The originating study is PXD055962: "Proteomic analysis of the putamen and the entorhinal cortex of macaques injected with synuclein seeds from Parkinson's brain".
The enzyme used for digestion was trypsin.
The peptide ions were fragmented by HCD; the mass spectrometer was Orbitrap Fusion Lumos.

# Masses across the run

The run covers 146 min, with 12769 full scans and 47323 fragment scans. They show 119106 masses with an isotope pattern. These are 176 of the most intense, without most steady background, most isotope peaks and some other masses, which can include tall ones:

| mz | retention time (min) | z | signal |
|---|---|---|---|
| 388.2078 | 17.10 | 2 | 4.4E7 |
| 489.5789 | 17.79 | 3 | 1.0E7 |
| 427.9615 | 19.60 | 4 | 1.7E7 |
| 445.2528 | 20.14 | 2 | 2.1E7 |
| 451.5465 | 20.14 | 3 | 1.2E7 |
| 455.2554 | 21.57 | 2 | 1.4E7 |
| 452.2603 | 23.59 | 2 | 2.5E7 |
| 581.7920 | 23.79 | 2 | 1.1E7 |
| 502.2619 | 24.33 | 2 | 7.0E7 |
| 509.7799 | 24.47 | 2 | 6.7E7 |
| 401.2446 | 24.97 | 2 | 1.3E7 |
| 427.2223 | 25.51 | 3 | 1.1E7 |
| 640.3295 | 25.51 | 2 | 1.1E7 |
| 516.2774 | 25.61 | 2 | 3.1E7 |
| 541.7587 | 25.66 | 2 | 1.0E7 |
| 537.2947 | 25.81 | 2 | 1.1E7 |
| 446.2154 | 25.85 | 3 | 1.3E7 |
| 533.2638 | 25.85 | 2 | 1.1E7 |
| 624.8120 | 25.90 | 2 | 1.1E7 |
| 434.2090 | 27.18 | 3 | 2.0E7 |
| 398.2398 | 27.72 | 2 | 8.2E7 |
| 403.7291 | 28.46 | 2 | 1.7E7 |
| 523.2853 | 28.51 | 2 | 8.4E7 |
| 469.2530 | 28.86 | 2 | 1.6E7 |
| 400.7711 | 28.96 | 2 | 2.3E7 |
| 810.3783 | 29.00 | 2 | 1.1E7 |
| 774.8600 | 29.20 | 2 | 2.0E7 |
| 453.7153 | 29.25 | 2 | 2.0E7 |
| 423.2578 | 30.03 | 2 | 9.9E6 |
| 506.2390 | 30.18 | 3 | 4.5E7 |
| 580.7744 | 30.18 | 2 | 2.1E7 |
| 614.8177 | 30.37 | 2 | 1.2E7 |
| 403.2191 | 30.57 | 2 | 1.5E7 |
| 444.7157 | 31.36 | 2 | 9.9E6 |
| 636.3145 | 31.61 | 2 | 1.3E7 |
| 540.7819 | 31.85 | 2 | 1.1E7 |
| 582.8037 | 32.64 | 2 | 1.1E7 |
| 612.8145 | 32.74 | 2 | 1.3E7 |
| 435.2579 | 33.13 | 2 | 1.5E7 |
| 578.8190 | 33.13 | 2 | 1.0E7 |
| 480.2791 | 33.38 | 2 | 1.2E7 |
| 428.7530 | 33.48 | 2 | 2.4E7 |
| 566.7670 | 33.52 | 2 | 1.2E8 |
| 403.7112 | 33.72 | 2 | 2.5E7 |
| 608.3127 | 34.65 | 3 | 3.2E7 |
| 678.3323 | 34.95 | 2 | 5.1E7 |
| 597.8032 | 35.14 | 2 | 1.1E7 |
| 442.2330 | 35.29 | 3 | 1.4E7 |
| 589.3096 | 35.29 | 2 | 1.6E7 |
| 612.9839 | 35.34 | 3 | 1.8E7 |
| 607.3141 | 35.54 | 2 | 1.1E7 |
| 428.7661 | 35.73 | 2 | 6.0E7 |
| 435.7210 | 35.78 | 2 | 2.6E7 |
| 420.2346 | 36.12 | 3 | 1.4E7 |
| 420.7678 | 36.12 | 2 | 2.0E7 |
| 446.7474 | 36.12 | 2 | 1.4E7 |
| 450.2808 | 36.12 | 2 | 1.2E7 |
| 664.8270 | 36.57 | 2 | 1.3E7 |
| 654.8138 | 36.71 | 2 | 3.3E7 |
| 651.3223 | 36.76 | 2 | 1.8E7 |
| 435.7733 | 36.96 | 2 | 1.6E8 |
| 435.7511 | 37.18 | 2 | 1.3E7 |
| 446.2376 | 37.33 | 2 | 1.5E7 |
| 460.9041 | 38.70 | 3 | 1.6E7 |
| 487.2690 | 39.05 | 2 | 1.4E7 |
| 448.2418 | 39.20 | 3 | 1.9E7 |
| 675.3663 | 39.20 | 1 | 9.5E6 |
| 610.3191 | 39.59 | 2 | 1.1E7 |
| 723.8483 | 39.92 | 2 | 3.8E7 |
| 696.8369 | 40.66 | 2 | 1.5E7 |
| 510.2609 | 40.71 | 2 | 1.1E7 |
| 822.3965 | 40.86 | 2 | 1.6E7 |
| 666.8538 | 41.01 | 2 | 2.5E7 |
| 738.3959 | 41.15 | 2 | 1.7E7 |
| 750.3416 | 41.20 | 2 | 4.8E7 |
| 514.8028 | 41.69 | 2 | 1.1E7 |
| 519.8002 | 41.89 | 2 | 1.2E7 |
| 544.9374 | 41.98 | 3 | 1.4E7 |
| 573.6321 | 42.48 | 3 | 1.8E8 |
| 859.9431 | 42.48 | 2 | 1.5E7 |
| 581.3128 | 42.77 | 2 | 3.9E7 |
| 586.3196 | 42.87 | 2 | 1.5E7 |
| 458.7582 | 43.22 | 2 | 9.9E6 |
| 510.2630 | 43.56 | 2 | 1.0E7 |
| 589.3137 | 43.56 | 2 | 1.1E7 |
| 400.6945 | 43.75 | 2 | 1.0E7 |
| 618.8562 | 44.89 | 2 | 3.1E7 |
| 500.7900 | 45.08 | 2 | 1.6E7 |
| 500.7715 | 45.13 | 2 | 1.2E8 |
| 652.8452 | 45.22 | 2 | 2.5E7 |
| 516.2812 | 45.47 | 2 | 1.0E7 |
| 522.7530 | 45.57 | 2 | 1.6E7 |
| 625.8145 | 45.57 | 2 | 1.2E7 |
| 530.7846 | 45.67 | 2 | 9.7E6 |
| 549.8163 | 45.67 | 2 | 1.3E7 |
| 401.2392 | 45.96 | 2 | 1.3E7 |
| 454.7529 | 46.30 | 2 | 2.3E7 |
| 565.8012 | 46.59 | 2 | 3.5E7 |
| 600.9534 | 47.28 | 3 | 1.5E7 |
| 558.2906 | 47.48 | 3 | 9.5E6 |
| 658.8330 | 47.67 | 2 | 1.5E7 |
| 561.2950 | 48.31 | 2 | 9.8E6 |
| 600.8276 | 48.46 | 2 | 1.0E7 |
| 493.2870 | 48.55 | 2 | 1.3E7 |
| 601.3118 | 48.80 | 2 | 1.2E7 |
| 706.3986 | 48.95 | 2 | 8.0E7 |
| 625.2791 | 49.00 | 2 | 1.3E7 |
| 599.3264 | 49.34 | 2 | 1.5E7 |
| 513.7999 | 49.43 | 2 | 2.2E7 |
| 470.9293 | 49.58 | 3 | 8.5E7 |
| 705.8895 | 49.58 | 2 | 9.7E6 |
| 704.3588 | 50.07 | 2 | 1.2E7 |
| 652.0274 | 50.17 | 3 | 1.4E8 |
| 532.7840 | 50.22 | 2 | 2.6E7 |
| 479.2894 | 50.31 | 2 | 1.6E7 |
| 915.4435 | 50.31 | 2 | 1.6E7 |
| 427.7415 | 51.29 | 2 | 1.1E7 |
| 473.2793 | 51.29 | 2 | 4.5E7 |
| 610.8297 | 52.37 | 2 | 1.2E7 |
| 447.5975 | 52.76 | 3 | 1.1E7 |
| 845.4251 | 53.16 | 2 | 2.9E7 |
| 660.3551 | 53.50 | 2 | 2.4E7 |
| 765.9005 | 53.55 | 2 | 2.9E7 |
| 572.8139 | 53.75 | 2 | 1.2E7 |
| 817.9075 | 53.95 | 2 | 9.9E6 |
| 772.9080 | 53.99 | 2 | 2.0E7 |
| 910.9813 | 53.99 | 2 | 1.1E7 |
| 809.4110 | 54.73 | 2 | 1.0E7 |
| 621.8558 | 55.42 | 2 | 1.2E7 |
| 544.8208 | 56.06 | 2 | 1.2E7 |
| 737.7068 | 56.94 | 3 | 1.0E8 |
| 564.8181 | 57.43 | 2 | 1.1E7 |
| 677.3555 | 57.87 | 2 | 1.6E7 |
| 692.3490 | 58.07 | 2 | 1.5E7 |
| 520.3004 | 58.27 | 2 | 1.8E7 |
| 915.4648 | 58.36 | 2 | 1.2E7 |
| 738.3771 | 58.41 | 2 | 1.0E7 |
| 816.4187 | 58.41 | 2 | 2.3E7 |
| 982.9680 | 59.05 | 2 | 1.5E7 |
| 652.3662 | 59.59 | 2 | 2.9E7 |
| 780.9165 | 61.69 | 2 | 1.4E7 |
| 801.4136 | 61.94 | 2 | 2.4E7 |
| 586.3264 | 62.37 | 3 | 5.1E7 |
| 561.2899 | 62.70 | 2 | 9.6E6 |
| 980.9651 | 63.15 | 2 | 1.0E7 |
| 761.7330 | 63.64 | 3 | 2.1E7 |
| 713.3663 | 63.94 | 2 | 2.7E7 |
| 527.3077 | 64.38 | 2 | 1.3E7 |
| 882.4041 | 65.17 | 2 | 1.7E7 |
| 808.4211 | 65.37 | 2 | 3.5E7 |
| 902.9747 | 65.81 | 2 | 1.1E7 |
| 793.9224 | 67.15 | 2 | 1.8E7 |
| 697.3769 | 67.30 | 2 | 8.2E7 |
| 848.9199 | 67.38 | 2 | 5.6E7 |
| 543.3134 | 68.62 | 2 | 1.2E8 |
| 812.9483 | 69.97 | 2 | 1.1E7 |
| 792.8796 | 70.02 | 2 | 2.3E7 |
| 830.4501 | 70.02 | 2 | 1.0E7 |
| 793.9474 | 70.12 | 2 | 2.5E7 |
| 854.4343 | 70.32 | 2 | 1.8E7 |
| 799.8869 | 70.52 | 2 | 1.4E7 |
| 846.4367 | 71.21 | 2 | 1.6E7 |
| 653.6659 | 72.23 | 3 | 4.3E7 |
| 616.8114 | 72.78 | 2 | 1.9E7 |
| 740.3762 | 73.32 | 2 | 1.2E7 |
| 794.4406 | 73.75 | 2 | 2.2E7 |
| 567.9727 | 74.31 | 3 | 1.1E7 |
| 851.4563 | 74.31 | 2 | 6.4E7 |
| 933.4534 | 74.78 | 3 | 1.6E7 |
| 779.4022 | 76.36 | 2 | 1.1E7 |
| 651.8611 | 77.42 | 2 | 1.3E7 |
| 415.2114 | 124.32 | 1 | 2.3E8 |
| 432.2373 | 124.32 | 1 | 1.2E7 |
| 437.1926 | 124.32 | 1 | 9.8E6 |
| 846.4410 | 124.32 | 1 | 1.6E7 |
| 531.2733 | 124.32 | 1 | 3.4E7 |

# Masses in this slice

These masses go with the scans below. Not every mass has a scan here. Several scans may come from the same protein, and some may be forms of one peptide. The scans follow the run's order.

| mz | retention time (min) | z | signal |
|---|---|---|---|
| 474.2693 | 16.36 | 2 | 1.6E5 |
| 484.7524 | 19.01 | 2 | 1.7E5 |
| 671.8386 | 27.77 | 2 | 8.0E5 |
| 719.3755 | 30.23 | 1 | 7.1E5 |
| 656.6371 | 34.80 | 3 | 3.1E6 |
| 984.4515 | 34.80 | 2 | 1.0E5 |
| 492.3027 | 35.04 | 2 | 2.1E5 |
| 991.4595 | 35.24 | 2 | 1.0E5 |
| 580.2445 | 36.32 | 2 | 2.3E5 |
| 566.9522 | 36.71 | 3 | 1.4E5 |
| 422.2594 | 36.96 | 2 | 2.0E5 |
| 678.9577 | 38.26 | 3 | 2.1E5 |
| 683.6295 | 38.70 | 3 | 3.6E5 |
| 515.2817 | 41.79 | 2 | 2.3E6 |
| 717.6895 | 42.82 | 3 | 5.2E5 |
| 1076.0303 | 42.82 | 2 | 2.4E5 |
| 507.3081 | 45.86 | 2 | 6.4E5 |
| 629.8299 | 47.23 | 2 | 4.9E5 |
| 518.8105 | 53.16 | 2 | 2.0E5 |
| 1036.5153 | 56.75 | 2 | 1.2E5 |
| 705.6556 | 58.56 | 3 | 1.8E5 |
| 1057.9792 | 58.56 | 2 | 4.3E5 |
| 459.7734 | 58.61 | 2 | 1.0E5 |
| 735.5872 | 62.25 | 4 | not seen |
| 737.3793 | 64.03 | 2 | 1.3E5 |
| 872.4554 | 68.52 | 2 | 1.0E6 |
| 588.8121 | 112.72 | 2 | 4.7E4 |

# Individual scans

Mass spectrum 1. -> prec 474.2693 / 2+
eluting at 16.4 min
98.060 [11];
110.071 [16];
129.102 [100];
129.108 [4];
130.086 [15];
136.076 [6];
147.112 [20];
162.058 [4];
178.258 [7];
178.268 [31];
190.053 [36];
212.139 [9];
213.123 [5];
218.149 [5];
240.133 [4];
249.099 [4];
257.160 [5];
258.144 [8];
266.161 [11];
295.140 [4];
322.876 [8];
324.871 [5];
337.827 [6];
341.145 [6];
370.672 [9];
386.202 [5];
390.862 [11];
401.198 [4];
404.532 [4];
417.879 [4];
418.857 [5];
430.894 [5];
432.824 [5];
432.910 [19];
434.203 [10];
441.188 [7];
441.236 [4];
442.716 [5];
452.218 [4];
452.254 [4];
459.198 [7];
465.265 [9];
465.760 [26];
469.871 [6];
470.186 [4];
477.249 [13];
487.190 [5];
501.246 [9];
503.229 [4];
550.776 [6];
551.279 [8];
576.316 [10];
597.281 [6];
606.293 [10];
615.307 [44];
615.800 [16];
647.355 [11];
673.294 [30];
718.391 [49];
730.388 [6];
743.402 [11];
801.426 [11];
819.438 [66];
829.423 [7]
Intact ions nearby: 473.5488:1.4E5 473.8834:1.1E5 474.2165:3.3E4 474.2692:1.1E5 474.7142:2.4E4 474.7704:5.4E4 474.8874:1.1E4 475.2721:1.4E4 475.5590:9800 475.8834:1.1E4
Assigned peaks: 147.112 = y1 +K | 218.149 = y2 +A | 477.249 = y4 +C(cam)V | 576.316 = y5 +V | 647.355 = y6 +A | 718.391 = y7 +A | 819.438 = y8 +T | 730.388 = b7 | 801.426 = b8 +A | 129.102 = y1-H2O | 130.086 = y1-NH3 | 212.139 = b2-H2O | 213.123 = b2-NH3 | 465.265 = prec-H2O++ | 465.760 = prec-NH3++
Proposed peptide: KTAAVC(cam)VAK
Estimated confidence: very strong, 99%
From: AP complex subunit beta (AP2B1, A0A096P3X4, Papio anubis)

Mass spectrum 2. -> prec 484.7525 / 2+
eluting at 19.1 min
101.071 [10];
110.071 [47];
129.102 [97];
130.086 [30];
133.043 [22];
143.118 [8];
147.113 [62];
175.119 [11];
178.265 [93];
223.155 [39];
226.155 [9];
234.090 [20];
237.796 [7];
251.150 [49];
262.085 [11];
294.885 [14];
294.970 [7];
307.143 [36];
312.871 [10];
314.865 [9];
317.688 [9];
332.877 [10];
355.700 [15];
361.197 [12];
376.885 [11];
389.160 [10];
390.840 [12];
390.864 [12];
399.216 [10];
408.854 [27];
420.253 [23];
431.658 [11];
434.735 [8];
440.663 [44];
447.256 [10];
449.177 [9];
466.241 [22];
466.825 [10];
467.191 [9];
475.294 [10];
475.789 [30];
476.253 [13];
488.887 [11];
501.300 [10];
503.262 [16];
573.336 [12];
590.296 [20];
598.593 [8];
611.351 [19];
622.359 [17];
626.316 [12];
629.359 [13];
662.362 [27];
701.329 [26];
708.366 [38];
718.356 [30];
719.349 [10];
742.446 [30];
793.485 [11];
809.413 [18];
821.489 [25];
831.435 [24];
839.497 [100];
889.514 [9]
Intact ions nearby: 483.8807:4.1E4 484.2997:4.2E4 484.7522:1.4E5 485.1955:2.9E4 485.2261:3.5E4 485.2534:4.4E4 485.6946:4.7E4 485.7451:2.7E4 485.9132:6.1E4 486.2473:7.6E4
Assigned peaks: 147.113 = y1 +K | 307.143 = y2 +C(cam) | 503.262 = y4 +PV | 590.296 = y5 +S | 718.356 = y6 +Q | 831.435 = y7 +L | 251.150 = b2 +HL | 466.241 = b4 +QS | 662.362 = b6 +PV | 129.102 = y1-H2O | 130.086 = y1-NH3 | 701.329 = y6-NH3 | 361.197 = b3-H2O | 223.155 = a2 | 101.071 = imm Q | 110.071 = imm H | 133.043 = imm C(cam)
Proposed peptide: HLQSPVC(cam)K
Estimated confidence: very strong, 99%
From: N-terminal EF-hand calcium-binding protein 2 (NECAB2, A0A2I3LJM5, Papio anubis)
Looks chimeric with: KPIQSGPLK, charge 2, m/z 484.30; its peaks: 226.155 = b2 | 501.300 = y5 | 611.351 = b6 | 629.359 = y6 | 742.446 = y7 | 821.489 = b8 | 839.497 = y8

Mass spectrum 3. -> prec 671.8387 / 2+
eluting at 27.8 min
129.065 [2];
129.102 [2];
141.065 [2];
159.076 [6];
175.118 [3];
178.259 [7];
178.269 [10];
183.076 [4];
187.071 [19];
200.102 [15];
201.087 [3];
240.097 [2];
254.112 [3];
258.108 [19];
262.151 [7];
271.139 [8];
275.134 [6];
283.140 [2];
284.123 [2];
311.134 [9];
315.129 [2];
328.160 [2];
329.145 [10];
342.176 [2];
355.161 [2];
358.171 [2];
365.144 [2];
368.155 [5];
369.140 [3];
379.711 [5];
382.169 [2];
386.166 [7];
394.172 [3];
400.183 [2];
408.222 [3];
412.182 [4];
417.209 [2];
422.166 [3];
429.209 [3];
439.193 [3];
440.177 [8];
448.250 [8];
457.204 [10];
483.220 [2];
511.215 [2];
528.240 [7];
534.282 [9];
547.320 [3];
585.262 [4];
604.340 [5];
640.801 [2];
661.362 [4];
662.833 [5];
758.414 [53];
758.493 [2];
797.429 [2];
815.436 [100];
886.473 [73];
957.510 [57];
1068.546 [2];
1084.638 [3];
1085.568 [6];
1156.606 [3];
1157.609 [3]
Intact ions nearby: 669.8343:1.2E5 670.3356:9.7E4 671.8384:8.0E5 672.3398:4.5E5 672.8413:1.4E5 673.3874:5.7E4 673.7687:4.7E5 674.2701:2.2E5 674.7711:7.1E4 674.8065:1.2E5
Assigned peaks: 175.118 = y1 +R | 262.151 = y2 +S | 448.250 = y4 +SV | 547.320 = y5 +V | 604.340 = y6 +G | 661.362 = y7 +G | 758.414 = y8 +P | 379.711 = y8++ | 815.436 = y9 +G | 408.222 = y9++ | 886.473 = y10 +A | 957.510 = y11 +A | 1085.568 = y12 +Q | 1156.606 = y13 +A | 187.071 = b2 +GE | 258.108 = b3 +A | 386.166 = b4 +Q | 457.204 = b5 +A | 528.240 = b6 +A | 585.262 = b7 +G | 797.429 = y9-H2O | 1068.546 = y12-NH3 | 534.282 = y12-H2O++ | 240.097 = b3-H2O | 368.155 = b4-H2O | 369.140 = b4-NH3 | 439.193 = b5-H2O | 440.177 = b5-NH3 | 511.215 = b6-NH3 | 159.076 = a2 | 358.171 = a4 | 429.209 = a5 | 662.833 = prec-H2O++ | 129.065 = int AG | 183.076 = int EA-H2O | 200.102 = int AQ | 201.087 = int EA | 271.139 = int AQA | 283.140 = int AGPG | 311.134 = int EAQ-H2O | 328.160 = int QAAG | 329.145 = int EAQ | 342.176 = int AQAA | 400.183 = int EAQA | 1157.609 = y13 isotope
Proposed peptide: GEAQAAGPGGVSVSR
Estimated confidence: very strong, 99%
From: Kelch repeat and BTB domain containing 11 (KBTBD11, A0A2I3MDD5, Papio anubis)

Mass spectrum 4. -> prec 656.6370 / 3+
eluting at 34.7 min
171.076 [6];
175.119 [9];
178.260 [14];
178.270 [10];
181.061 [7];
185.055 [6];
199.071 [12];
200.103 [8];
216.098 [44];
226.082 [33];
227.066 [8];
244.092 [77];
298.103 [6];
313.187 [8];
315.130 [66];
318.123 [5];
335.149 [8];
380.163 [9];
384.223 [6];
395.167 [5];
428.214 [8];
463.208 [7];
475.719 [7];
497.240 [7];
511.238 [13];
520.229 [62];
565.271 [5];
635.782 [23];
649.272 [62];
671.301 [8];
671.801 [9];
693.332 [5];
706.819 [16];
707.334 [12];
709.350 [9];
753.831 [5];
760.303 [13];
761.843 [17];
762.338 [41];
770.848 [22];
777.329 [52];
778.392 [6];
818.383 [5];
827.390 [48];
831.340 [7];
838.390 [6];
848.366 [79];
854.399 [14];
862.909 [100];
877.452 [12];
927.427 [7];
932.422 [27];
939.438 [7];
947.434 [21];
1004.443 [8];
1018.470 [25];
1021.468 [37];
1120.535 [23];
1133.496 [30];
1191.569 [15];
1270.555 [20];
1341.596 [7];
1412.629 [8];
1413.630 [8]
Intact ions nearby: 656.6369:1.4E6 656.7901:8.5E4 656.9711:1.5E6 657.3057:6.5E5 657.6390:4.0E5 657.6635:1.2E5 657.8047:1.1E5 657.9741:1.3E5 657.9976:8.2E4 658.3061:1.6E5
Assigned peaks: 175.119 = y1 +R | 335.149 = y2 +C(cam) | 463.208 = y3 +Q | 520.229 = y4 +G | 649.272 = y5 +E | 777.329 = y6 +Q | 848.366 = y7 +A | 947.434 = y8 +V | 1018.470 = y9 +A | 1133.496 = y10 +D | 1270.555 = y11 +H | 635.782 = y11++ | 1341.596 = y12 +A | 671.301 = y12++ | 1412.629 = y13 +A | 706.819 = y13++ | 770.848 = y14++ +Q | 827.390 = y15++ +I | 862.909 = y16++ +A | 927.427 = y17++ +E | 244.092 = b2 +NE | 315.130 = b3 +A | 428.214 = b4 +I | 475.719 = b9++ | 1021.468 = b10 +A | 511.238 = b10++ | 1120.535 = b11 +V | 1191.569 = b12 +A | 318.123 = y2-NH3 | 760.303 = y6-NH3 | 380.163 = y6-H2O++ | 831.340 = y7-NH3 | 761.843 = y14-H2O++ | 762.338 = y14-NH3++ | 854.399 = y16-NH3++ | 226.082 = b2-H2O | 227.066 = b2-NH3 | 298.103 = b3-NH3 | 818.383 = b8-NH3 | 932.422 = b9-H2O | 1004.443 = b10-NH3 | 216.098 = a2 | 200.103 = int QA | 313.187 = int AIQ | 384.223 = int AIQA | 395.167 = int AAHD | 671.801 = y12++ isotope | 1413.630 = y13 isotope
Proposed peptide: NEAIQAAHDAVAQEGQC(cam)R
Estimated confidence: very strong, 99%
From: Ubiquitin carboxyl-terminal hydrolase (UCHL1, A0A096MWM7, Papio anubis)

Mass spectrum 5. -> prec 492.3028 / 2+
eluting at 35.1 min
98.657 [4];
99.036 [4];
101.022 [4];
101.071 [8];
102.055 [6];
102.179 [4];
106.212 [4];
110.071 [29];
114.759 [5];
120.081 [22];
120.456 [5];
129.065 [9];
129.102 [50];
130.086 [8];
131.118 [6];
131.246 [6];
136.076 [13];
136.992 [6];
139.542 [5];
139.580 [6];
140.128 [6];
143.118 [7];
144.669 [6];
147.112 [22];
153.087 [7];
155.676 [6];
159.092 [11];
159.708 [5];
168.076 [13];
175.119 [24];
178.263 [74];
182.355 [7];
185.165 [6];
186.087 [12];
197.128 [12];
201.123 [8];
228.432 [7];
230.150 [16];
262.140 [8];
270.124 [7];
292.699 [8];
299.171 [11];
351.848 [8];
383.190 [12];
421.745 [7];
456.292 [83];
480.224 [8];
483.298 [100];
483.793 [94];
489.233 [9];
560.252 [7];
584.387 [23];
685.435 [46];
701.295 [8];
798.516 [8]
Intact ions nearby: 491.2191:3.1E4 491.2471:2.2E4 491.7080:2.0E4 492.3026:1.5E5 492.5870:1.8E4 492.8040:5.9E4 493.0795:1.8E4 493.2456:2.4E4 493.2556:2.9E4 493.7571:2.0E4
Assigned peaks: 175.119 = y1 +R | 685.435 = y6 | 798.516 = y7 +L | 129.065 = b2 +GA | 186.087 = b3 +G | 299.171 = b4 +L | 168.076 = b3-H2O | 101.071 = a2 | 483.298 = prec-H2O++ | 483.793 = prec-NH3++
Proposed peptide: GAGLVQAVLR
Estimated confidence: strong, 90%
From: GTPase Era, mitochondrial (ERAL1, A0A096P3F0, Papio anubis)

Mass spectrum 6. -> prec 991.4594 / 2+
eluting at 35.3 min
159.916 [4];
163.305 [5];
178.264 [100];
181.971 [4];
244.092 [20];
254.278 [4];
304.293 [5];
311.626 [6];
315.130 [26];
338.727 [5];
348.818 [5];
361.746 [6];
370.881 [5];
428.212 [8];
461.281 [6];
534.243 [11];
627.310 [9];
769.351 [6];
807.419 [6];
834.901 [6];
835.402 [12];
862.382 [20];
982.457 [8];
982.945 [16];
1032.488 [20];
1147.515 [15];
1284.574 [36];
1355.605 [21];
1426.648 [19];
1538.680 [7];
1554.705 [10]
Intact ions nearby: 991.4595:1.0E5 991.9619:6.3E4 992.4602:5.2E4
Against scan 4, this peptide measures about 14.02 Da heavier. The peaks in common include that scan's b2, b3 and b4. Shifted by that mass: that scan's y4 to 534.243, y7 to 862.382, y9 to 1032.488, y10 to 1147.515, y11 to 1284.574.
Assigned peaks: 534.243 = y4 | 862.382 = y7 +AQE | 1032.488 = y9 +AV | 1147.515 = y10 +D | 1284.574 = y11 +H | 1355.605 = y12 +A | 1426.648 = y13 +A | 1554.705 = y14 +Q | 244.092 = b2 +NE | 315.130 = b3 +A | 428.212 = b4 +I | 627.310 = b6 +QA | 835.402 = b8 +AH | 769.351 = y14-NH3++ | 982.457 = prec-H2O++ | 982.945 = prec-NH3++
Proposed peptide: NEAIQAAHDAVAQEGQC(cam)R(me)
Estimated confidence: weak, 50%
Alternative assignments: NEAIQAAHDAVAQE(me)GQC(cam)R (very weak, 35%)
Localization is not certain.
From: Ubiquitin carboxyl-terminal hydrolase (UCHL1, A0A096MWM7, Papio anubis)

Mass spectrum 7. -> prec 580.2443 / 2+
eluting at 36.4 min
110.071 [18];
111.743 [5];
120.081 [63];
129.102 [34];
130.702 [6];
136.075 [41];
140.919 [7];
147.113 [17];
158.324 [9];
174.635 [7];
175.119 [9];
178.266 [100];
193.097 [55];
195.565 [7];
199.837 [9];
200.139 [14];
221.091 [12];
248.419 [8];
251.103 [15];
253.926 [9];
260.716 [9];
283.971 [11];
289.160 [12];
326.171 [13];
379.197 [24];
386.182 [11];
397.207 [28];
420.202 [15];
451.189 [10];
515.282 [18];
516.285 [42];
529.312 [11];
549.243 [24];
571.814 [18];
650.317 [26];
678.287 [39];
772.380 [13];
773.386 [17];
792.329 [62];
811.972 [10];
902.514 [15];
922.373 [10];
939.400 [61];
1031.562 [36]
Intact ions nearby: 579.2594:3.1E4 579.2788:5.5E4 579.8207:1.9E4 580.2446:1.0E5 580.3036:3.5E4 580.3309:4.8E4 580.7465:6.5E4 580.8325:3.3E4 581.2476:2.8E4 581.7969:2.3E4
Assigned peaks: 175.119 = y1 +R | 289.160 = y2 +N | 420.202 = y3 +M | 549.243 = y4 +E | 678.287 = y5 +E | 792.329 = y6 +N | 939.400 = y7 +F | 221.091 = b2 +GY | 922.373 = y7-NH3 | 193.097 = a2 | 120.081 = imm F | 136.075 = imm Y
Proposed peptide: GYFNEEMNR
Estimated confidence: very strong, 99%
From: Plectin (PLEC, A0A8I5N612, Papio anubis)

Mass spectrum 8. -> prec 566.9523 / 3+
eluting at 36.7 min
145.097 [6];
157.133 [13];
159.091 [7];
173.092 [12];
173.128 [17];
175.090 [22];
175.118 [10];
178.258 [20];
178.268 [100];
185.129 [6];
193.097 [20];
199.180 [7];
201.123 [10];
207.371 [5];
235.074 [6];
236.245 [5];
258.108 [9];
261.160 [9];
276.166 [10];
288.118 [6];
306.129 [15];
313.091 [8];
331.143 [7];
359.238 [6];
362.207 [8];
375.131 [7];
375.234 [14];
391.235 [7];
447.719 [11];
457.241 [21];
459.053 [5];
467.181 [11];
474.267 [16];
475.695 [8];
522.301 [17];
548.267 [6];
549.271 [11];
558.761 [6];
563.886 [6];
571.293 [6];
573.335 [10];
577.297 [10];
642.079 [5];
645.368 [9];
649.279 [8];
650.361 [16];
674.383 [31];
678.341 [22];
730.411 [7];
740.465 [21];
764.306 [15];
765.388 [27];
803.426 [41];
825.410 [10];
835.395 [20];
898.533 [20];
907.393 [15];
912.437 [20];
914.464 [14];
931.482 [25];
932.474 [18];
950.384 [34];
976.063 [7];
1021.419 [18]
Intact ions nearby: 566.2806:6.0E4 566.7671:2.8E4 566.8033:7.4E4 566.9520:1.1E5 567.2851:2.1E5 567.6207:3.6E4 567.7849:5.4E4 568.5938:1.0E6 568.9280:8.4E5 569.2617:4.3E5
Assigned peaks: 175.118 = y1 +R | 276.166 = y2 +T | 375.234 = y3 +V | 522.301 = y4 +F | 650.361 = y5 +Q | 765.388 = y6 +D | 391.235 = b3 +KVY | 577.297 = b5 +EG | 835.395 = b8 +GSN
Proposed peptide: KVYEGGSNVDQFVTR
Estimated confidence: strong, 90%
From: N-terminal EF-hand calcium-binding protein 2 (NECAB2, A0A2I3LJM5, Papio anubis)
Looks chimeric with: AMQETVDALR, charge 2, m/z 567.29; its peaks: 331.143 = b3 | 359.238 = y3 | 474.267 = y4 | 573.335 = y5 | 674.383 = y6 | 803.426 = y7 | 931.482 = y8

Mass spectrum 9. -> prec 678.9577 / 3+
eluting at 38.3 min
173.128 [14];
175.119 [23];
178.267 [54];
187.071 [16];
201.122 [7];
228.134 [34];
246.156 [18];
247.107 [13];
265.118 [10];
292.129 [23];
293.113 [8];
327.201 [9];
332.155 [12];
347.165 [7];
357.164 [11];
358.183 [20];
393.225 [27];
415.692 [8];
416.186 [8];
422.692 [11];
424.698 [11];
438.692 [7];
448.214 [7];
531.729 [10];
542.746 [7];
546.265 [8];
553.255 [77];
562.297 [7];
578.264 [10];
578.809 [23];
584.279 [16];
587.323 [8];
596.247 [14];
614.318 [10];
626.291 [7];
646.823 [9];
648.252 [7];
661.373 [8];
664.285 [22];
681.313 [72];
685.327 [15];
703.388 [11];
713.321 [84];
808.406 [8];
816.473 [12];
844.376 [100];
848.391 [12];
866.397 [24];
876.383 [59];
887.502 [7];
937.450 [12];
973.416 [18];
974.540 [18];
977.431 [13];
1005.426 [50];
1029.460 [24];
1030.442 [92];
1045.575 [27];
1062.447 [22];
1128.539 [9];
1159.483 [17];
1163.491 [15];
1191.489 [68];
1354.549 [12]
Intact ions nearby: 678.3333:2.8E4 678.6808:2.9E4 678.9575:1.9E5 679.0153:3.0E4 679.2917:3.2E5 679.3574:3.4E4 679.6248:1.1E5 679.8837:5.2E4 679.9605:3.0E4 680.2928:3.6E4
Assigned peaks: 175.119 = y1 +R | 246.156 = y2 +A | 393.225 = y3 +F | 553.255 = y4 +C(cam) | 681.313 = y5 +Q | 844.376 = y6 +Y | 422.692 = y6++ | 973.416 = y7 +E | 1030.442 = y8 +G | 1159.483 = y9 +E | 358.183 = b4 | 584.279 = b6 +PE | 713.321 = b7 +E | 357.164 = b7++ | 876.383 = b8 +Y | 438.692 = b8++ | 1005.426 = b9 +E | 1062.447 = b10 +G | 531.729 = b10++ | 1191.489 = b11 +E | 596.247 = b11++ | 1354.549 = b12 +Y | 664.285 = y5-NH3 | 685.327 = a7 | 848.391 = a8 | 977.431 = a9 | 1163.491 = a11 | 187.071 = int EG | 265.118 = int EY-CO | 292.129 = int YQ | 293.113 = int EY | 648.252 = int PEEYE
Proposed peptide: SGGRPEEYEGEYQC(cam)FAR
Estimated confidence: very strong, 99%
From: Neurofascin (NFASC, A0A096N2T9, Papio anubis)

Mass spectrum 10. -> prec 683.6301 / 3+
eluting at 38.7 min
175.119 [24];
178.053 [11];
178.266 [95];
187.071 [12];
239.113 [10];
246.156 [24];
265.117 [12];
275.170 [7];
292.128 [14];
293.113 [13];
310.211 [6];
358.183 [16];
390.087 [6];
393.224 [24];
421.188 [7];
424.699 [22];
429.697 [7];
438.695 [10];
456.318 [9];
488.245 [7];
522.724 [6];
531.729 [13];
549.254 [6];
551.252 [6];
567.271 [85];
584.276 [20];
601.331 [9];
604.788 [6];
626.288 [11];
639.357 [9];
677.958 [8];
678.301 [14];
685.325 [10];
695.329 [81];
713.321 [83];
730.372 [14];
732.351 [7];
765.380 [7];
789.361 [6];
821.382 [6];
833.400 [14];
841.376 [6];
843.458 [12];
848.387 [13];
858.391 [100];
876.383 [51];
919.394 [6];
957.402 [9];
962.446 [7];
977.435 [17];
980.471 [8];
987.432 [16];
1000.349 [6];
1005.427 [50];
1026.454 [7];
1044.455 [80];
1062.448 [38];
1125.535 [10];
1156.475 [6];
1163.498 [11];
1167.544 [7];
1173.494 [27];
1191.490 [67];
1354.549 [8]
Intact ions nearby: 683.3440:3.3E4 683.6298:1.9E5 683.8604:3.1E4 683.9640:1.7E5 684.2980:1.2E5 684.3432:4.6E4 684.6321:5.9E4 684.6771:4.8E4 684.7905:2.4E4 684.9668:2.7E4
Relative to scan 9, the neutral mass is about 14.02 Da heavier. Recurring here: that scan's b9, b10, b10++, b11, b12, y1, y2 and y3. Shifted by that mass, divided by the ion's charge: that scan's y4 to 567.271, y5 to 695.329, y6 to 858.391, y6++ to 429.697, y7 to 987.432.
Assigned peaks: 175.119 = y1 +R | 246.156 = y2 +A | 393.224 = y3 +F | 567.271 = y4 +C(pam) | 695.329 = y5 +Q | 858.391 = y6 +Y | 429.697 = y6++ | 987.432 = y7 +E | 1044.455 = y8 +G | 1173.494 = y9 +E | 358.183 = b4 | 584.276 = b6 +PE | 713.321 = b7 +E | 876.383 = b8 +Y | 438.695 = b8++ | 1005.427 = b9 +E | 1062.448 = b10 +G | 531.729 = b10++ | 1191.490 = b11 +E | 1354.549 = b12 +Y | 678.301 = y5-NH3 | 421.188 = y6-NH3++ | 1026.454 = y8-H2O | 1156.475 = y9-NH3 | 685.325 = a7 | 848.387 = a8 | 977.435 = a9 | 1163.498 = a11 | 677.958 = prec-NH3+++ | 187.071 = int EG | 265.117 = int EY-CO | 292.128 = int YQ | 293.113 = int EY
Proposed peptide: SGGRPEEYEGEYQC(pam)FAR
Estimated confidence: strong, 90%
From: Neurofascin (NFASC, A0A096N2T9, Papio anubis)

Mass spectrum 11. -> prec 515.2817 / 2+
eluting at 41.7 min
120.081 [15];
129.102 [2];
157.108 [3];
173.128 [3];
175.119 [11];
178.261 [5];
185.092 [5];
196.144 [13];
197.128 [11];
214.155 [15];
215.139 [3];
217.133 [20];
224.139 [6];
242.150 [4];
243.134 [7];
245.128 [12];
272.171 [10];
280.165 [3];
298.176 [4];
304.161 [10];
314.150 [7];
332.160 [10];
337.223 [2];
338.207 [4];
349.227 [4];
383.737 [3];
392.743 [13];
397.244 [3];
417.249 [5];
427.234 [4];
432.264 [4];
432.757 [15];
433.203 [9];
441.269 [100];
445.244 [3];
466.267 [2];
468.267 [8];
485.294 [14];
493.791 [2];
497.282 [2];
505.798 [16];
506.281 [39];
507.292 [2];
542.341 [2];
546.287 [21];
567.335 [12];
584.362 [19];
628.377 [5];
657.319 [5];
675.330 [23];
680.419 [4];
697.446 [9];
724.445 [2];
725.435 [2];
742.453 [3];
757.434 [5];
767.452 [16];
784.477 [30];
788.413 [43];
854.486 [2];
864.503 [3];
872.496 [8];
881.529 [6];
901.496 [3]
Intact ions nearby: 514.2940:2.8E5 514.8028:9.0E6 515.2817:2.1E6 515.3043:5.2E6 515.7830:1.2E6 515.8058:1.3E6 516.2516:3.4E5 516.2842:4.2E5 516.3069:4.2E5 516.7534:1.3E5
Assigned peaks: 175.119 = y1 +R | 304.161 = y2 +E | 433.203 = y3 +E | 546.287 = y4 +L | 675.330 = y5 +E | 788.413 = y6 +L | 901.496 = y7 +I | 242.150 = b2 +QI | 157.108 = y1-H2O | 657.319 = y5-H2O | 224.139 = b2-H2O | 337.223 = b3-H2O | 338.207 = b3-NH3 | 466.267 = b4-H2O | 214.155 = a2 | 506.281 = prec-H2O++
Proposed peptide: QILELEER
Estimated confidence: strong, 90%
From: Vimentin (INA, A0A096P6G7, Papio anubis)

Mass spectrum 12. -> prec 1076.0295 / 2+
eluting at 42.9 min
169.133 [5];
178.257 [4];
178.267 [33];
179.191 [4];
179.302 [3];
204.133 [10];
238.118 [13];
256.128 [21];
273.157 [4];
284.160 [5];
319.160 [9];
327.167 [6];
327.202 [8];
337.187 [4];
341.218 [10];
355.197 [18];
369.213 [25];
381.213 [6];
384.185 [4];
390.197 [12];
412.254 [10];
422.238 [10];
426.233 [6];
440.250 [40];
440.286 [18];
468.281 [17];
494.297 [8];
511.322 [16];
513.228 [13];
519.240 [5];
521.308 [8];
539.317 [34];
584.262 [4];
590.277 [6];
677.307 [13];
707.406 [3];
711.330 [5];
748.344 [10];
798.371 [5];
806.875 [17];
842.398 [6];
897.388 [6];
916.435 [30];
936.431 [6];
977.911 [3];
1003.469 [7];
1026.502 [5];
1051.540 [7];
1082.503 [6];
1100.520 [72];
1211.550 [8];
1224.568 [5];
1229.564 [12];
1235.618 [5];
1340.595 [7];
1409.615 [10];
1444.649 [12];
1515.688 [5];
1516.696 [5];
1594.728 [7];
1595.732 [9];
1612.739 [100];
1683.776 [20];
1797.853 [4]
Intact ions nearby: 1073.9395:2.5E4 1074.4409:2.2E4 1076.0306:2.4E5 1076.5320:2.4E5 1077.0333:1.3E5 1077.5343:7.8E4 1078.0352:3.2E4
Assigned peaks: 204.133 = y2 +GK | 319.160 = y3 +D | 390.197 = y4 +A | 519.240 = y5 +E | 590.277 = y6 +A | 677.307 = y7 +S | 748.344 = y8 +A | 916.435 = y10 +PA | 1003.469 = y11 +S | 1100.520 = y12 +P | 1229.564 = y13 +E | 1444.649 = y15 +SQ | 1515.688 = y16 +A | 1612.739 = y17 +P | 806.875 = y17++ | 1683.776 = y18 +A | 842.398 = y18++ | 1026.502 = y22++ | 284.160 = b3 +VPS | 355.197 = b4 +A | 468.281 = b5 +L | 539.317 = b6 +A | 707.406 = b8 +PA | 1051.540 = b11 +SQE | 1235.618 = b13 +PS | 1082.503 = y12-H2O | 1211.550 = y13-H2O | 1340.595 = y14-NH3 | 1594.728 = y17-H2O | 337.187 = b4-H2O | 521.308 = b6-H2O | 169.133 = a2 | 327.202 = a4 | 440.286 = a5 | 511.322 = a6 | 238.118 = int PSA-H2O | 256.128 = int PSA | 327.167 = int APAS | 369.213 = int PSAL | 384.185 = int PASQ | 440.250 = int PSALA | 513.228 = int PASQE | 1516.696 = y16 isotope | 1595.732 = y17-H2O isotope
Proposed peptide: VPSALAPASQEPSPAASAEADGK
Estimated confidence: very strong, 99%
From: Dynamin-1-like protein (DNM1L, A0A096NYR0, Papio anubis)

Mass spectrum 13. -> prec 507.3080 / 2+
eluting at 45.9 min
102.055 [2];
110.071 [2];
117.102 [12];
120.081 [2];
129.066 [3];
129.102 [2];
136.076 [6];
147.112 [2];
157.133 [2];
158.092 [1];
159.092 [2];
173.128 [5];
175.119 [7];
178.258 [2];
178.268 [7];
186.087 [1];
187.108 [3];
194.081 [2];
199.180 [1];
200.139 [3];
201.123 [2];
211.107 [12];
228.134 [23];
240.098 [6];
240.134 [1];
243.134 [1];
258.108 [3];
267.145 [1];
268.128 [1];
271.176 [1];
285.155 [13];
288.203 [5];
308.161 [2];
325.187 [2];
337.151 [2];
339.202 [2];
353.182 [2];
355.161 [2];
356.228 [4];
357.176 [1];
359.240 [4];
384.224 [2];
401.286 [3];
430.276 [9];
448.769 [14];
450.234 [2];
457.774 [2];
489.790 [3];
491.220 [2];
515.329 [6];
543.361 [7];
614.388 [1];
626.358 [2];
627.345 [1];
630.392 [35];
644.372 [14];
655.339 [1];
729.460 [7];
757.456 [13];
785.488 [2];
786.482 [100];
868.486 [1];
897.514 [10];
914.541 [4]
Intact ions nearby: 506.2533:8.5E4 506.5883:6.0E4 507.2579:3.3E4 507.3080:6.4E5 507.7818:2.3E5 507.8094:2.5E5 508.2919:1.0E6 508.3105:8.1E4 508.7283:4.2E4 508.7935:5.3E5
Assigned peaks: 175.119 = y1 +R | 288.203 = y2 +L | 359.240 = y3 +A | 430.276 = y4 +A | 543.361 = y5 +L | 630.392 = y6 +S | 729.460 = y7 +V | 786.482 = y8 +G | 914.541 = y9 +Q | 457.774 = y9++ | 228.134 = b2 +VQ | 285.155 = b3 +G | 384.224 = b4 +V | 158.092 = y1-NH3 | 271.176 = y2-NH3 | 356.228 = y7-H2O++ | 897.514 = y9-NH3 | 448.769 = y9-H2O++ | 211.107 = b2-NH3 | 267.145 = b3-H2O | 268.128 = b3-NH3 | 200.139 = a2 | 173.128 = int SL-CO | 186.087 = int QG | 187.108 = int VS | 201.123 = int SL
Proposed peptide: VQGVSLAALR
Estimated confidence: very strong, 99%
From: Kelch repeat and BTB domain containing 11 (KBTBD11, A0A2I3MDD5, Papio anubis)
Looks chimeric with: EQIENLLR, charge 2, m/z 507.78; its peaks: 258.108 = b2 | 401.286 = y3 | 515.329 = y4 | 644.372 = y5 | 757.456 = y6

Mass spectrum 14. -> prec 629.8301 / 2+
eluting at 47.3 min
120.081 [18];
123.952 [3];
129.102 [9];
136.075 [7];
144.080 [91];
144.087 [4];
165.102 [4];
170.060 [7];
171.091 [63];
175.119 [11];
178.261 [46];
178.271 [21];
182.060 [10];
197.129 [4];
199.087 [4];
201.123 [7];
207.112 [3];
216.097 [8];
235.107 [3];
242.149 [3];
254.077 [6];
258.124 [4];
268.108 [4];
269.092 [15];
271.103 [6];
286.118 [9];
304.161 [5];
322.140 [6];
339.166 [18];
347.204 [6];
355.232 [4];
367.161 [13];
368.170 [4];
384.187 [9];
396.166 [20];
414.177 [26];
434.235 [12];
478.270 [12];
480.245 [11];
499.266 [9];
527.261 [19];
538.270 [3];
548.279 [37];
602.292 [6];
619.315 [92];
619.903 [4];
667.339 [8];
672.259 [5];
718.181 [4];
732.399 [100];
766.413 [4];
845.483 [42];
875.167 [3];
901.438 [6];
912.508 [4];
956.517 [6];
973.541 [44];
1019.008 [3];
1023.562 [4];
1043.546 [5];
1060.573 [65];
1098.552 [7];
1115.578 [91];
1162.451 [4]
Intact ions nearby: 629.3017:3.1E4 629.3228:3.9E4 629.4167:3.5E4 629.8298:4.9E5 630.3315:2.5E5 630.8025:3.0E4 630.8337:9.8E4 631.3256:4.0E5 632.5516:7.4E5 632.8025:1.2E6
Assigned peaks: 175.119 = y1 +R | 732.399 = y6 | 845.483 = y7 +L | 414.177 = b3 +HFE | 527.261 = b4 +L | 956.517 = y8-H2O | 396.166 = b3-H2O | 499.266 = a4 | 120.081 = imm F
Proposed peptide: HFELGEDKKR
Estimated confidence: strong, 85%
From: 60S ribosomal protein L36a-like (A0A096ML26, Papio anubis)

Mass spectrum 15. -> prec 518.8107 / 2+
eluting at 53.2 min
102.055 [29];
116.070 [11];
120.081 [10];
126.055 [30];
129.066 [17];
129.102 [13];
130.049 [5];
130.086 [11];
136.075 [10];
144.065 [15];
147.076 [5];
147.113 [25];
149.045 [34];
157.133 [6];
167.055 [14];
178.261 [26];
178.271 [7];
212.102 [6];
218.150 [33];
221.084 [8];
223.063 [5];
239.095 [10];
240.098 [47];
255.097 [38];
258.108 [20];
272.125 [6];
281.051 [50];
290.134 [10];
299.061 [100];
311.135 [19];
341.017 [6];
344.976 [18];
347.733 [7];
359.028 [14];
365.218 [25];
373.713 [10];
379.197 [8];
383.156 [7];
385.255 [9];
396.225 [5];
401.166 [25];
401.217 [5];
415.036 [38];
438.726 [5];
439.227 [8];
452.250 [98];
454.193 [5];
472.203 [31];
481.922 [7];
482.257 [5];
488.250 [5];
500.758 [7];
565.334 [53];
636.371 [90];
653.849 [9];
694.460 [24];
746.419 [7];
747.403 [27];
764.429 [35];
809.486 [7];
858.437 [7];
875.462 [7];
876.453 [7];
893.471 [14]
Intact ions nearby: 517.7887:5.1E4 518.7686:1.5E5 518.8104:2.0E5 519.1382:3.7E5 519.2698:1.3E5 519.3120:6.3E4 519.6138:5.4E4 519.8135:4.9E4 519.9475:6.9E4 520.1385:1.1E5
Assigned peaks: 385.255 = y3 +PLR | 694.460 = y6 +PLV | 347.733 = y6++ | 809.486 = y7 +D | 129.066 = b2 +AG
Proposed peptide: AGVDPLVPLR
Estimated confidence: strong, 90%
From: N-acetyl-D-glucosamine kinase (NAGK, A0A096N0X7, Papio anubis)

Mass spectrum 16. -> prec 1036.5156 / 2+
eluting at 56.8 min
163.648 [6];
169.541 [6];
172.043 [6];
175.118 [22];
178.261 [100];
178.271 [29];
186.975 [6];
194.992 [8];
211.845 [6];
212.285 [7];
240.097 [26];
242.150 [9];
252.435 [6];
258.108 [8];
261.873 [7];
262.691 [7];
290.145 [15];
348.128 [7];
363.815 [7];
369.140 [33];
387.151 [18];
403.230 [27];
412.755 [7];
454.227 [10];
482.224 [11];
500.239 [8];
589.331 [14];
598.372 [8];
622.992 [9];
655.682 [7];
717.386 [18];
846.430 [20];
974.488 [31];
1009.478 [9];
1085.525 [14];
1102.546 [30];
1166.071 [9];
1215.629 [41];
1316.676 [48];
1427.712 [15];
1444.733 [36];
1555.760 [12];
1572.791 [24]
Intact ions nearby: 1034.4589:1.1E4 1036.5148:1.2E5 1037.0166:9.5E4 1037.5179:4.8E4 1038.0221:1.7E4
Assigned peaks: 175.118 = y1 +R | 290.145 = y2 +D | 403.230 = y3 +L | 589.331 = y5 +SV | 717.386 = y6 +Q | 846.430 = y7 +E | 974.488 = y8 +Q | 1102.546 = y9 +Q | 1215.629 = y10 +L | 1316.676 = y11 +T | 1444.733 = y12 +Q | 1572.791 = y13 +Q | 258.108 = b2 +EQ | 387.151 = b3 +E | 500.239 = b4 +L | 1085.525 = y9-NH3 | 1427.712 = y12-NH3 | 1555.760 = y13-NH3 | 240.097 = b2-H2O | 369.140 = b3-H2O | 482.224 = b4-H2O | 242.150 = int LQ
Proposed peptide: EQELQQTLQQEQSVLDR
Estimated confidence: very strong, 99%
From: Plectin (PLEC, A0A8I5N612, Papio anubis)

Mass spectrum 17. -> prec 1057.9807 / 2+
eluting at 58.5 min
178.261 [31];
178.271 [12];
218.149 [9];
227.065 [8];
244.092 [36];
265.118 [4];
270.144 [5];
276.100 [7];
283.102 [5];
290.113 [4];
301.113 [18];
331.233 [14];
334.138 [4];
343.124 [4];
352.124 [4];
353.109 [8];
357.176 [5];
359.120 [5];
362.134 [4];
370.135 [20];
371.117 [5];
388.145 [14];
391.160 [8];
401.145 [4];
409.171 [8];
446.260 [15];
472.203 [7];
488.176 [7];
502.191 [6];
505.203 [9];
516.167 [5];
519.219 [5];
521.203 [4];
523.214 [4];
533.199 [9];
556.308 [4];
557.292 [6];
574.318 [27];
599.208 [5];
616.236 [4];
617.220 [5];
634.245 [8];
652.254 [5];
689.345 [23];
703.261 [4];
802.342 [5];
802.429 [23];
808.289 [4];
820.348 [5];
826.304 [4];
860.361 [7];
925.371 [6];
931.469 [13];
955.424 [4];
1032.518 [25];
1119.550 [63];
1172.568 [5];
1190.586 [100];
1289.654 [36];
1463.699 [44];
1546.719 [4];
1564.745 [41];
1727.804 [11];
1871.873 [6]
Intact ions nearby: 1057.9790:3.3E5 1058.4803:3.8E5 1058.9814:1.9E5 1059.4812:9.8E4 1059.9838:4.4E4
Assigned peaks: 218.149 = y2 +AK | 331.233 = y3 +L | 446.260 = y4 +D | 574.318 = y5 +Q | 689.345 = y6 +D | 802.429 = y7 +L | 931.469 = y8 +E | 1032.518 = y9 +T | 1119.550 = y10 +S | 1190.586 = y11 +A | 1289.654 = y12 +V | 1463.699 = y13 +C(pam) | 1564.745 = y14 +T | 1727.804 = y15 +Y | 1871.873 = y17 +GS | 244.092 = b2 +DQ | 301.113 = b3 +G | 388.145 = b4 +S | 652.254 = b6 +YT | 826.304 = b7 +C(pam) | 925.371 = b8 +V | 556.308 = y5-H2O | 557.292 = y5-NH3 | 1172.568 = y11-H2O | 227.065 = b2-NH3 | 283.102 = b3-H2O | 370.135 = b4-H2O | 371.117 = b4-NH3 | 533.199 = b5-H2O | 634.245 = b6-H2O | 808.289 = b7-H2O | 265.118 = int YT | 276.100 = int TC(pam) | 357.176 = int LDQ | 359.120 = int DQD | 409.171 = int GSYT | 472.203 = int LDQD
Proposed peptide: DQGSYTC(pam)VASTELDQDLAK
Estimated confidence: strong, 90%
From: Neurofascin (NFASC, A0A096N2T9, Papio anubis)

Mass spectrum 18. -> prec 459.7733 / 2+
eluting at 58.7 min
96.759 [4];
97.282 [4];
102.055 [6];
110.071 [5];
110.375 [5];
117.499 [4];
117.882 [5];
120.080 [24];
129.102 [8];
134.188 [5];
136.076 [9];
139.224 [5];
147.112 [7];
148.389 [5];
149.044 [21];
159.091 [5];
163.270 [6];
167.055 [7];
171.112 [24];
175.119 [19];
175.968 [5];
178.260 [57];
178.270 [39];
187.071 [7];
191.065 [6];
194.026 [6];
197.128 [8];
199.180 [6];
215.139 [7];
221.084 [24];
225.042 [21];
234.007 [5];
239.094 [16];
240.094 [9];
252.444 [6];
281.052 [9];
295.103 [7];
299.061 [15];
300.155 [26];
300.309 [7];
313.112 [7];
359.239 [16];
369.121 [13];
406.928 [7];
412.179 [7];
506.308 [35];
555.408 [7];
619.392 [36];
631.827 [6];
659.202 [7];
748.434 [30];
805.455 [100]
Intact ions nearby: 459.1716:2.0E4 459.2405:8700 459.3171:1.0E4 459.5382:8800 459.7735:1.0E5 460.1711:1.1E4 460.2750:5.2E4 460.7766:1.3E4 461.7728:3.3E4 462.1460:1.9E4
Assigned peaks: 175.119 = y1 +R | 359.239 = y3 +AL | 506.308 = y4 +F | 619.392 = y5 +L | 748.434 = y6 +E | 805.455 = y7 +G | 171.112 = b2 +IG | 300.155 = b3 +E | 187.071 = int GE | 102.055 = imm E | 120.080 = imm F
Proposed peptide: IGELFALR
Estimated confidence: very strong, 99%
From: Required for meiotic nuclear division 1 homolog (RMND1, A0A096NF39, Papio anubis)

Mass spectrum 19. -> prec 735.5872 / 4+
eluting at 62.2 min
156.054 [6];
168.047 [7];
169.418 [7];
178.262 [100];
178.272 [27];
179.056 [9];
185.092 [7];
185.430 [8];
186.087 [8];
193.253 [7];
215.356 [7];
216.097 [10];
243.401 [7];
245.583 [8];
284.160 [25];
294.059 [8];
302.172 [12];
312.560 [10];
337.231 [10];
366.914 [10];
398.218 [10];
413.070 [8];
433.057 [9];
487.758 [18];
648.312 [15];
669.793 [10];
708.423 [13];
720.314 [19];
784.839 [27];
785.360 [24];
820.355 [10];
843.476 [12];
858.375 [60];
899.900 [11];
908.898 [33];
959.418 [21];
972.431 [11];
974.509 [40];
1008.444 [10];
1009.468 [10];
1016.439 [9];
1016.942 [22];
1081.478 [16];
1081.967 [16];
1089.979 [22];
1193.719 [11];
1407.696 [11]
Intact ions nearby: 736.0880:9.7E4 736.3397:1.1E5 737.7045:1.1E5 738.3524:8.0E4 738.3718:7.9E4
Assigned peaks: 785.360 = y6 | 1009.468 = y8 +SH | 669.793 = y11++ +EEA | 720.314 = y12++ +T | 784.839 = y13++ +E | 858.375 = y14++ +F | 908.898 = y15++ +T | 959.418 = y16++ +T | 1016.439 = y17++ +N | 1089.979 = y18++ +F | 302.172 = b3 +STL | 648.312 = b6 +MNT | 899.900 = y15-H2O++ | 1081.478 = y18-NH3++ | 284.160 = b3-H2O | 216.097 = int NT
Proposed peptide: STLMNTLFNTTFETEEASHHE(me)AC(cam)VR
Estimated confidence: moderate, 80%
Alternative assignments: STLMNTLFNTTFETEEASHHEAC(cam)VR(me) (very weak, 5%)
Localization is not certain.
From: Septin (SEPTIN8, A0A2I3MU48, Papio anubis)

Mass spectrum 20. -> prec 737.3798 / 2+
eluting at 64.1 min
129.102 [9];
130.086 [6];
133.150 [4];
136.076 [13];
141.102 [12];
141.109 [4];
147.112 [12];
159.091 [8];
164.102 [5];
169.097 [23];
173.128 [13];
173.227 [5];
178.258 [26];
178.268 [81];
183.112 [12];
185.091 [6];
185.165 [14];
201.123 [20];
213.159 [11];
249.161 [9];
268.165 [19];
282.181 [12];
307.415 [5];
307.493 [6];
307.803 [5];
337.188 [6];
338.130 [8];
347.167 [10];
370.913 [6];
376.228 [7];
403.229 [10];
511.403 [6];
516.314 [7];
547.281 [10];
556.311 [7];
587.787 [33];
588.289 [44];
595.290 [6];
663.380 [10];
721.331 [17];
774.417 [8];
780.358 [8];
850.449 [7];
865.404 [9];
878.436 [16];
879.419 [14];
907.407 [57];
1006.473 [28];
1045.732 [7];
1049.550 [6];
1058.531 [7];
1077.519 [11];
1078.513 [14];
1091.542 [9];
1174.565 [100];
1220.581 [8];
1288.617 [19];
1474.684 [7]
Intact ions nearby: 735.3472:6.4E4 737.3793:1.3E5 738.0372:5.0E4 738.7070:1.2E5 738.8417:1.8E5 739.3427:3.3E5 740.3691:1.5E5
Assigned peaks: 347.167 = y3 +GRD | 547.281 = y5 +TV | 721.331 = y6 +C(pam) | 907.407 = y7 +W | 1006.473 = y8 +V | 1077.519 = y9 +A | 1174.565 = y10 +P | 587.787 = y10++ | 201.123 = b2 +IS | 183.112 = b2-H2O | 282.181 = b3-H2O | 173.128 = a2 | 268.165 = int VPA | 159.091 = imm W | 588.289 = y10++ isotope
Proposed peptide: ISVPAVWC(pam)TVGRD
Estimated confidence: strong, 90%
From: N-terminal EF-hand calcium-binding protein 2 (NECAB2, A0A2I3LJM5, Papio anubis)

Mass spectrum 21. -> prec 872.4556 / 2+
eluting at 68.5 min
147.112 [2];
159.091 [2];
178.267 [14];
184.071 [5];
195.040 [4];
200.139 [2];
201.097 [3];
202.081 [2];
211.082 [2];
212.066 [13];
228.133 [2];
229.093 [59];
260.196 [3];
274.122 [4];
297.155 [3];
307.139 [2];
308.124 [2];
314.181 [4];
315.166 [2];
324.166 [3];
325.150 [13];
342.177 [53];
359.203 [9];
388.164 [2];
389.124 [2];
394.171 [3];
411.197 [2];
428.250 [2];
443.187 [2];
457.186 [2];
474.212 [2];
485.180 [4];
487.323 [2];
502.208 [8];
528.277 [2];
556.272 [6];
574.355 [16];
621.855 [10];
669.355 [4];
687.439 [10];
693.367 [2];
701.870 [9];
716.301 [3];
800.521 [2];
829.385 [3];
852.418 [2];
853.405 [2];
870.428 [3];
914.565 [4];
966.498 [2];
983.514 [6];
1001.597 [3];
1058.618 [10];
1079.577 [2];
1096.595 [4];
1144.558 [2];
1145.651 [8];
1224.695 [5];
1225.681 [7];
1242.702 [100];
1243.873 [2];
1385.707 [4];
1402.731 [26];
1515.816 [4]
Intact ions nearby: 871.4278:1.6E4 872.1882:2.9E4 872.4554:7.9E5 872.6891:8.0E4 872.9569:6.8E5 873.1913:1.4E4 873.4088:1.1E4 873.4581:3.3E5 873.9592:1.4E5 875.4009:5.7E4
Assigned peaks: 147.112 = y1 +K | 260.196 = y2 +L | 487.323 = y4 +NL | 574.355 = y5 +S | 687.439 = y6 +I | 800.521 = y7 +I | 914.565 = y8 +N | 1001.597 = y9 +S | 1058.618 = y10 +G | 1145.651 = y11 +S | 1242.702 = y12 +P | 621.855 = y12++ | 1402.731 = y13 +C(cam) | 701.870 = y13++ | 1515.816 = y14 +L | 229.093 = b2 +NN | 342.177 = b3 +L | 502.208 = b4 +C(cam) | 1224.695 = y12-H2O | 1225.681 = y12-NH3 | 1385.707 = y13-NH3 | 211.082 = b2-H2O | 212.066 = b2-NH3 | 324.166 = b3-H2O | 325.150 = b3-NH3 | 485.180 = b4-NH3 | 201.097 = a2 | 314.181 = a3 | 474.212 = a4 | 184.071 = int SN-H2O | 200.139 = int NL-CO | 202.081 = int SN | 228.133 = int NL | 274.122 = int LC(cam) | 297.155 = int SNI-H2O | 315.166 = int SNI | 388.164 = int NLC(cam) | 428.250 = int SNII | 443.187 = int PSGSN | 556.272 = int PSGSNI
Proposed peptide: NNLC(cam)PSGSNIISNLLK
Estimated confidence: very strong, 99%
From: Tetraspanin (CD81, A0A096MQE9, Papio anubis)

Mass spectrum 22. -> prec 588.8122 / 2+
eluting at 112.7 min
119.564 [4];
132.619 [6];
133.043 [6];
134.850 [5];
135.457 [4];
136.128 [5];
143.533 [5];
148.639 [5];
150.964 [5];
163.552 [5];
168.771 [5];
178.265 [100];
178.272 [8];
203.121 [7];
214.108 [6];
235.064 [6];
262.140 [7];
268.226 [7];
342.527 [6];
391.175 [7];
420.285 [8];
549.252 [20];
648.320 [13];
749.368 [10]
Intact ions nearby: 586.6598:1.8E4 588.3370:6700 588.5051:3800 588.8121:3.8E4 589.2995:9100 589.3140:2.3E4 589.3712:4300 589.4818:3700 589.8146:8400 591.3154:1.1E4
Assigned peaks: 549.252 = y4 | 648.320 = y5 +V | 749.368 = y6 +T | 133.043 = imm C(cam)
Proposed peptide: WLKTVC(cam)DVR
Estimated confidence: strong, 90%
From: Unc-79 homolog, NALCN channel complex subunit (UNC79, A0A2I3LP56, Papio anubis)

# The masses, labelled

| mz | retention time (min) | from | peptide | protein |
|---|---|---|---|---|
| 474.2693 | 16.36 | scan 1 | KTAAVC(cam)VAK | AP2B1 |
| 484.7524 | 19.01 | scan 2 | HLQSPVC(cam)K | NECAB2 |
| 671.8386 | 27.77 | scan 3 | GEAQAAGPGGVSVSR | KBTBD11 |
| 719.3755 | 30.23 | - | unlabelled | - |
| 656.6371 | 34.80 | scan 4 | NEAIQAAHDAVAQEGQC(cam)R | UCHL1 |
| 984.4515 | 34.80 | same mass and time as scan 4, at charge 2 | NEAIQAAHDAVAQEGQC(cam)R | UCHL1 |
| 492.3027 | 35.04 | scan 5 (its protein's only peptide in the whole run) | GAGLVQAVLR | ERAL1 (rests on one peptide) |
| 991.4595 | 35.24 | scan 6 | NEAIQAAHDAVAQEGQC(cam)R(me) (site uncertain) | UCHL1 |
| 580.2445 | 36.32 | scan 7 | GYFNEEMNR | PLEC |
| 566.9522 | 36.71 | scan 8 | KVYEGGSNVDQFVTR | NECAB2 |
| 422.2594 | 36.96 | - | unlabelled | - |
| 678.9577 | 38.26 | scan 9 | SGGRPEEYEGEYQC(cam)FAR | NFASC |
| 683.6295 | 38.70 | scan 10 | SGGRPEEYEGEYQC(pam)FAR | NFASC |
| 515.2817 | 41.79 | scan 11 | QILELEER | INA |
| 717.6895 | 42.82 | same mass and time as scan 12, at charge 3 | VPSALAPASQEPSPAASAEADGK | DNM1L |
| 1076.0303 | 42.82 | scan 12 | VPSALAPASQEPSPAASAEADGK | DNM1L |
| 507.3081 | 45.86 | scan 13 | VQGVSLAALR | KBTBD11 |
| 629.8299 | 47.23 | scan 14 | HFELGEDKKR | 60S ribosomal protein L36a-like (A0A096ML26) |
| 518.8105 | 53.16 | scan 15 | AGVDPLVPLR | NAGK |
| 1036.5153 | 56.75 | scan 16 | EQELQQTLQQEQSVLDR | PLEC |
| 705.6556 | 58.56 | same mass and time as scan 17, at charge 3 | DQGSYTC(pam)VASTELDQDLAK | NFASC |
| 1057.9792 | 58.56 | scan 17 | DQGSYTC(pam)VASTELDQDLAK | NFASC |
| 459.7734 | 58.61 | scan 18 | IGELFALR | RMND1 |
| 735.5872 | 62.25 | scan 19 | STLMNTLFNTTFETEEASHHE(me)AC(cam)VR (site uncertain) | SEPTIN8 |
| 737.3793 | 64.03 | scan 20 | ISVPAVWC(pam)TVGRD | NECAB2 |
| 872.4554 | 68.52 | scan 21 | NNLC(cam)PSGSNIISNLLK | CD81 |
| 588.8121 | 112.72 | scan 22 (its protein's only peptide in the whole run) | WLKTVC(cam)DVR | UNC79 (rests on one peptide) |

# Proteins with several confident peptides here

- Scans 2, 8 and 20: 3 peptides of N-terminal EF-hand calcium-binding protein 2 (NECAB2, A0A2I3LJM5, Papio anubis). These scans cover residues 153-167, 348-355 and 374-386 of its 386 residues.
- Scans 3 and 13: 2 peptides of Kelch repeat and BTB domain containing 11 (KBTBD11, A0A2I3MDD5, Papio anubis). These scans cover residues 176-185 and 512-526 of its 623 residues.
- Scans 7 and 16: 2 peptides of Plectin (PLEC, A0A8I5N612, Papio anubis). These scans cover residues 2181-2197 and 3611-3619 of its 4666 residues.
- Scans 9, 10 and 17: 2 peptides of Neurofascin (NFASC, A0A096N2T9, Papio anubis). These scans cover residues 207-223 and 705-723 of its 1357 residues.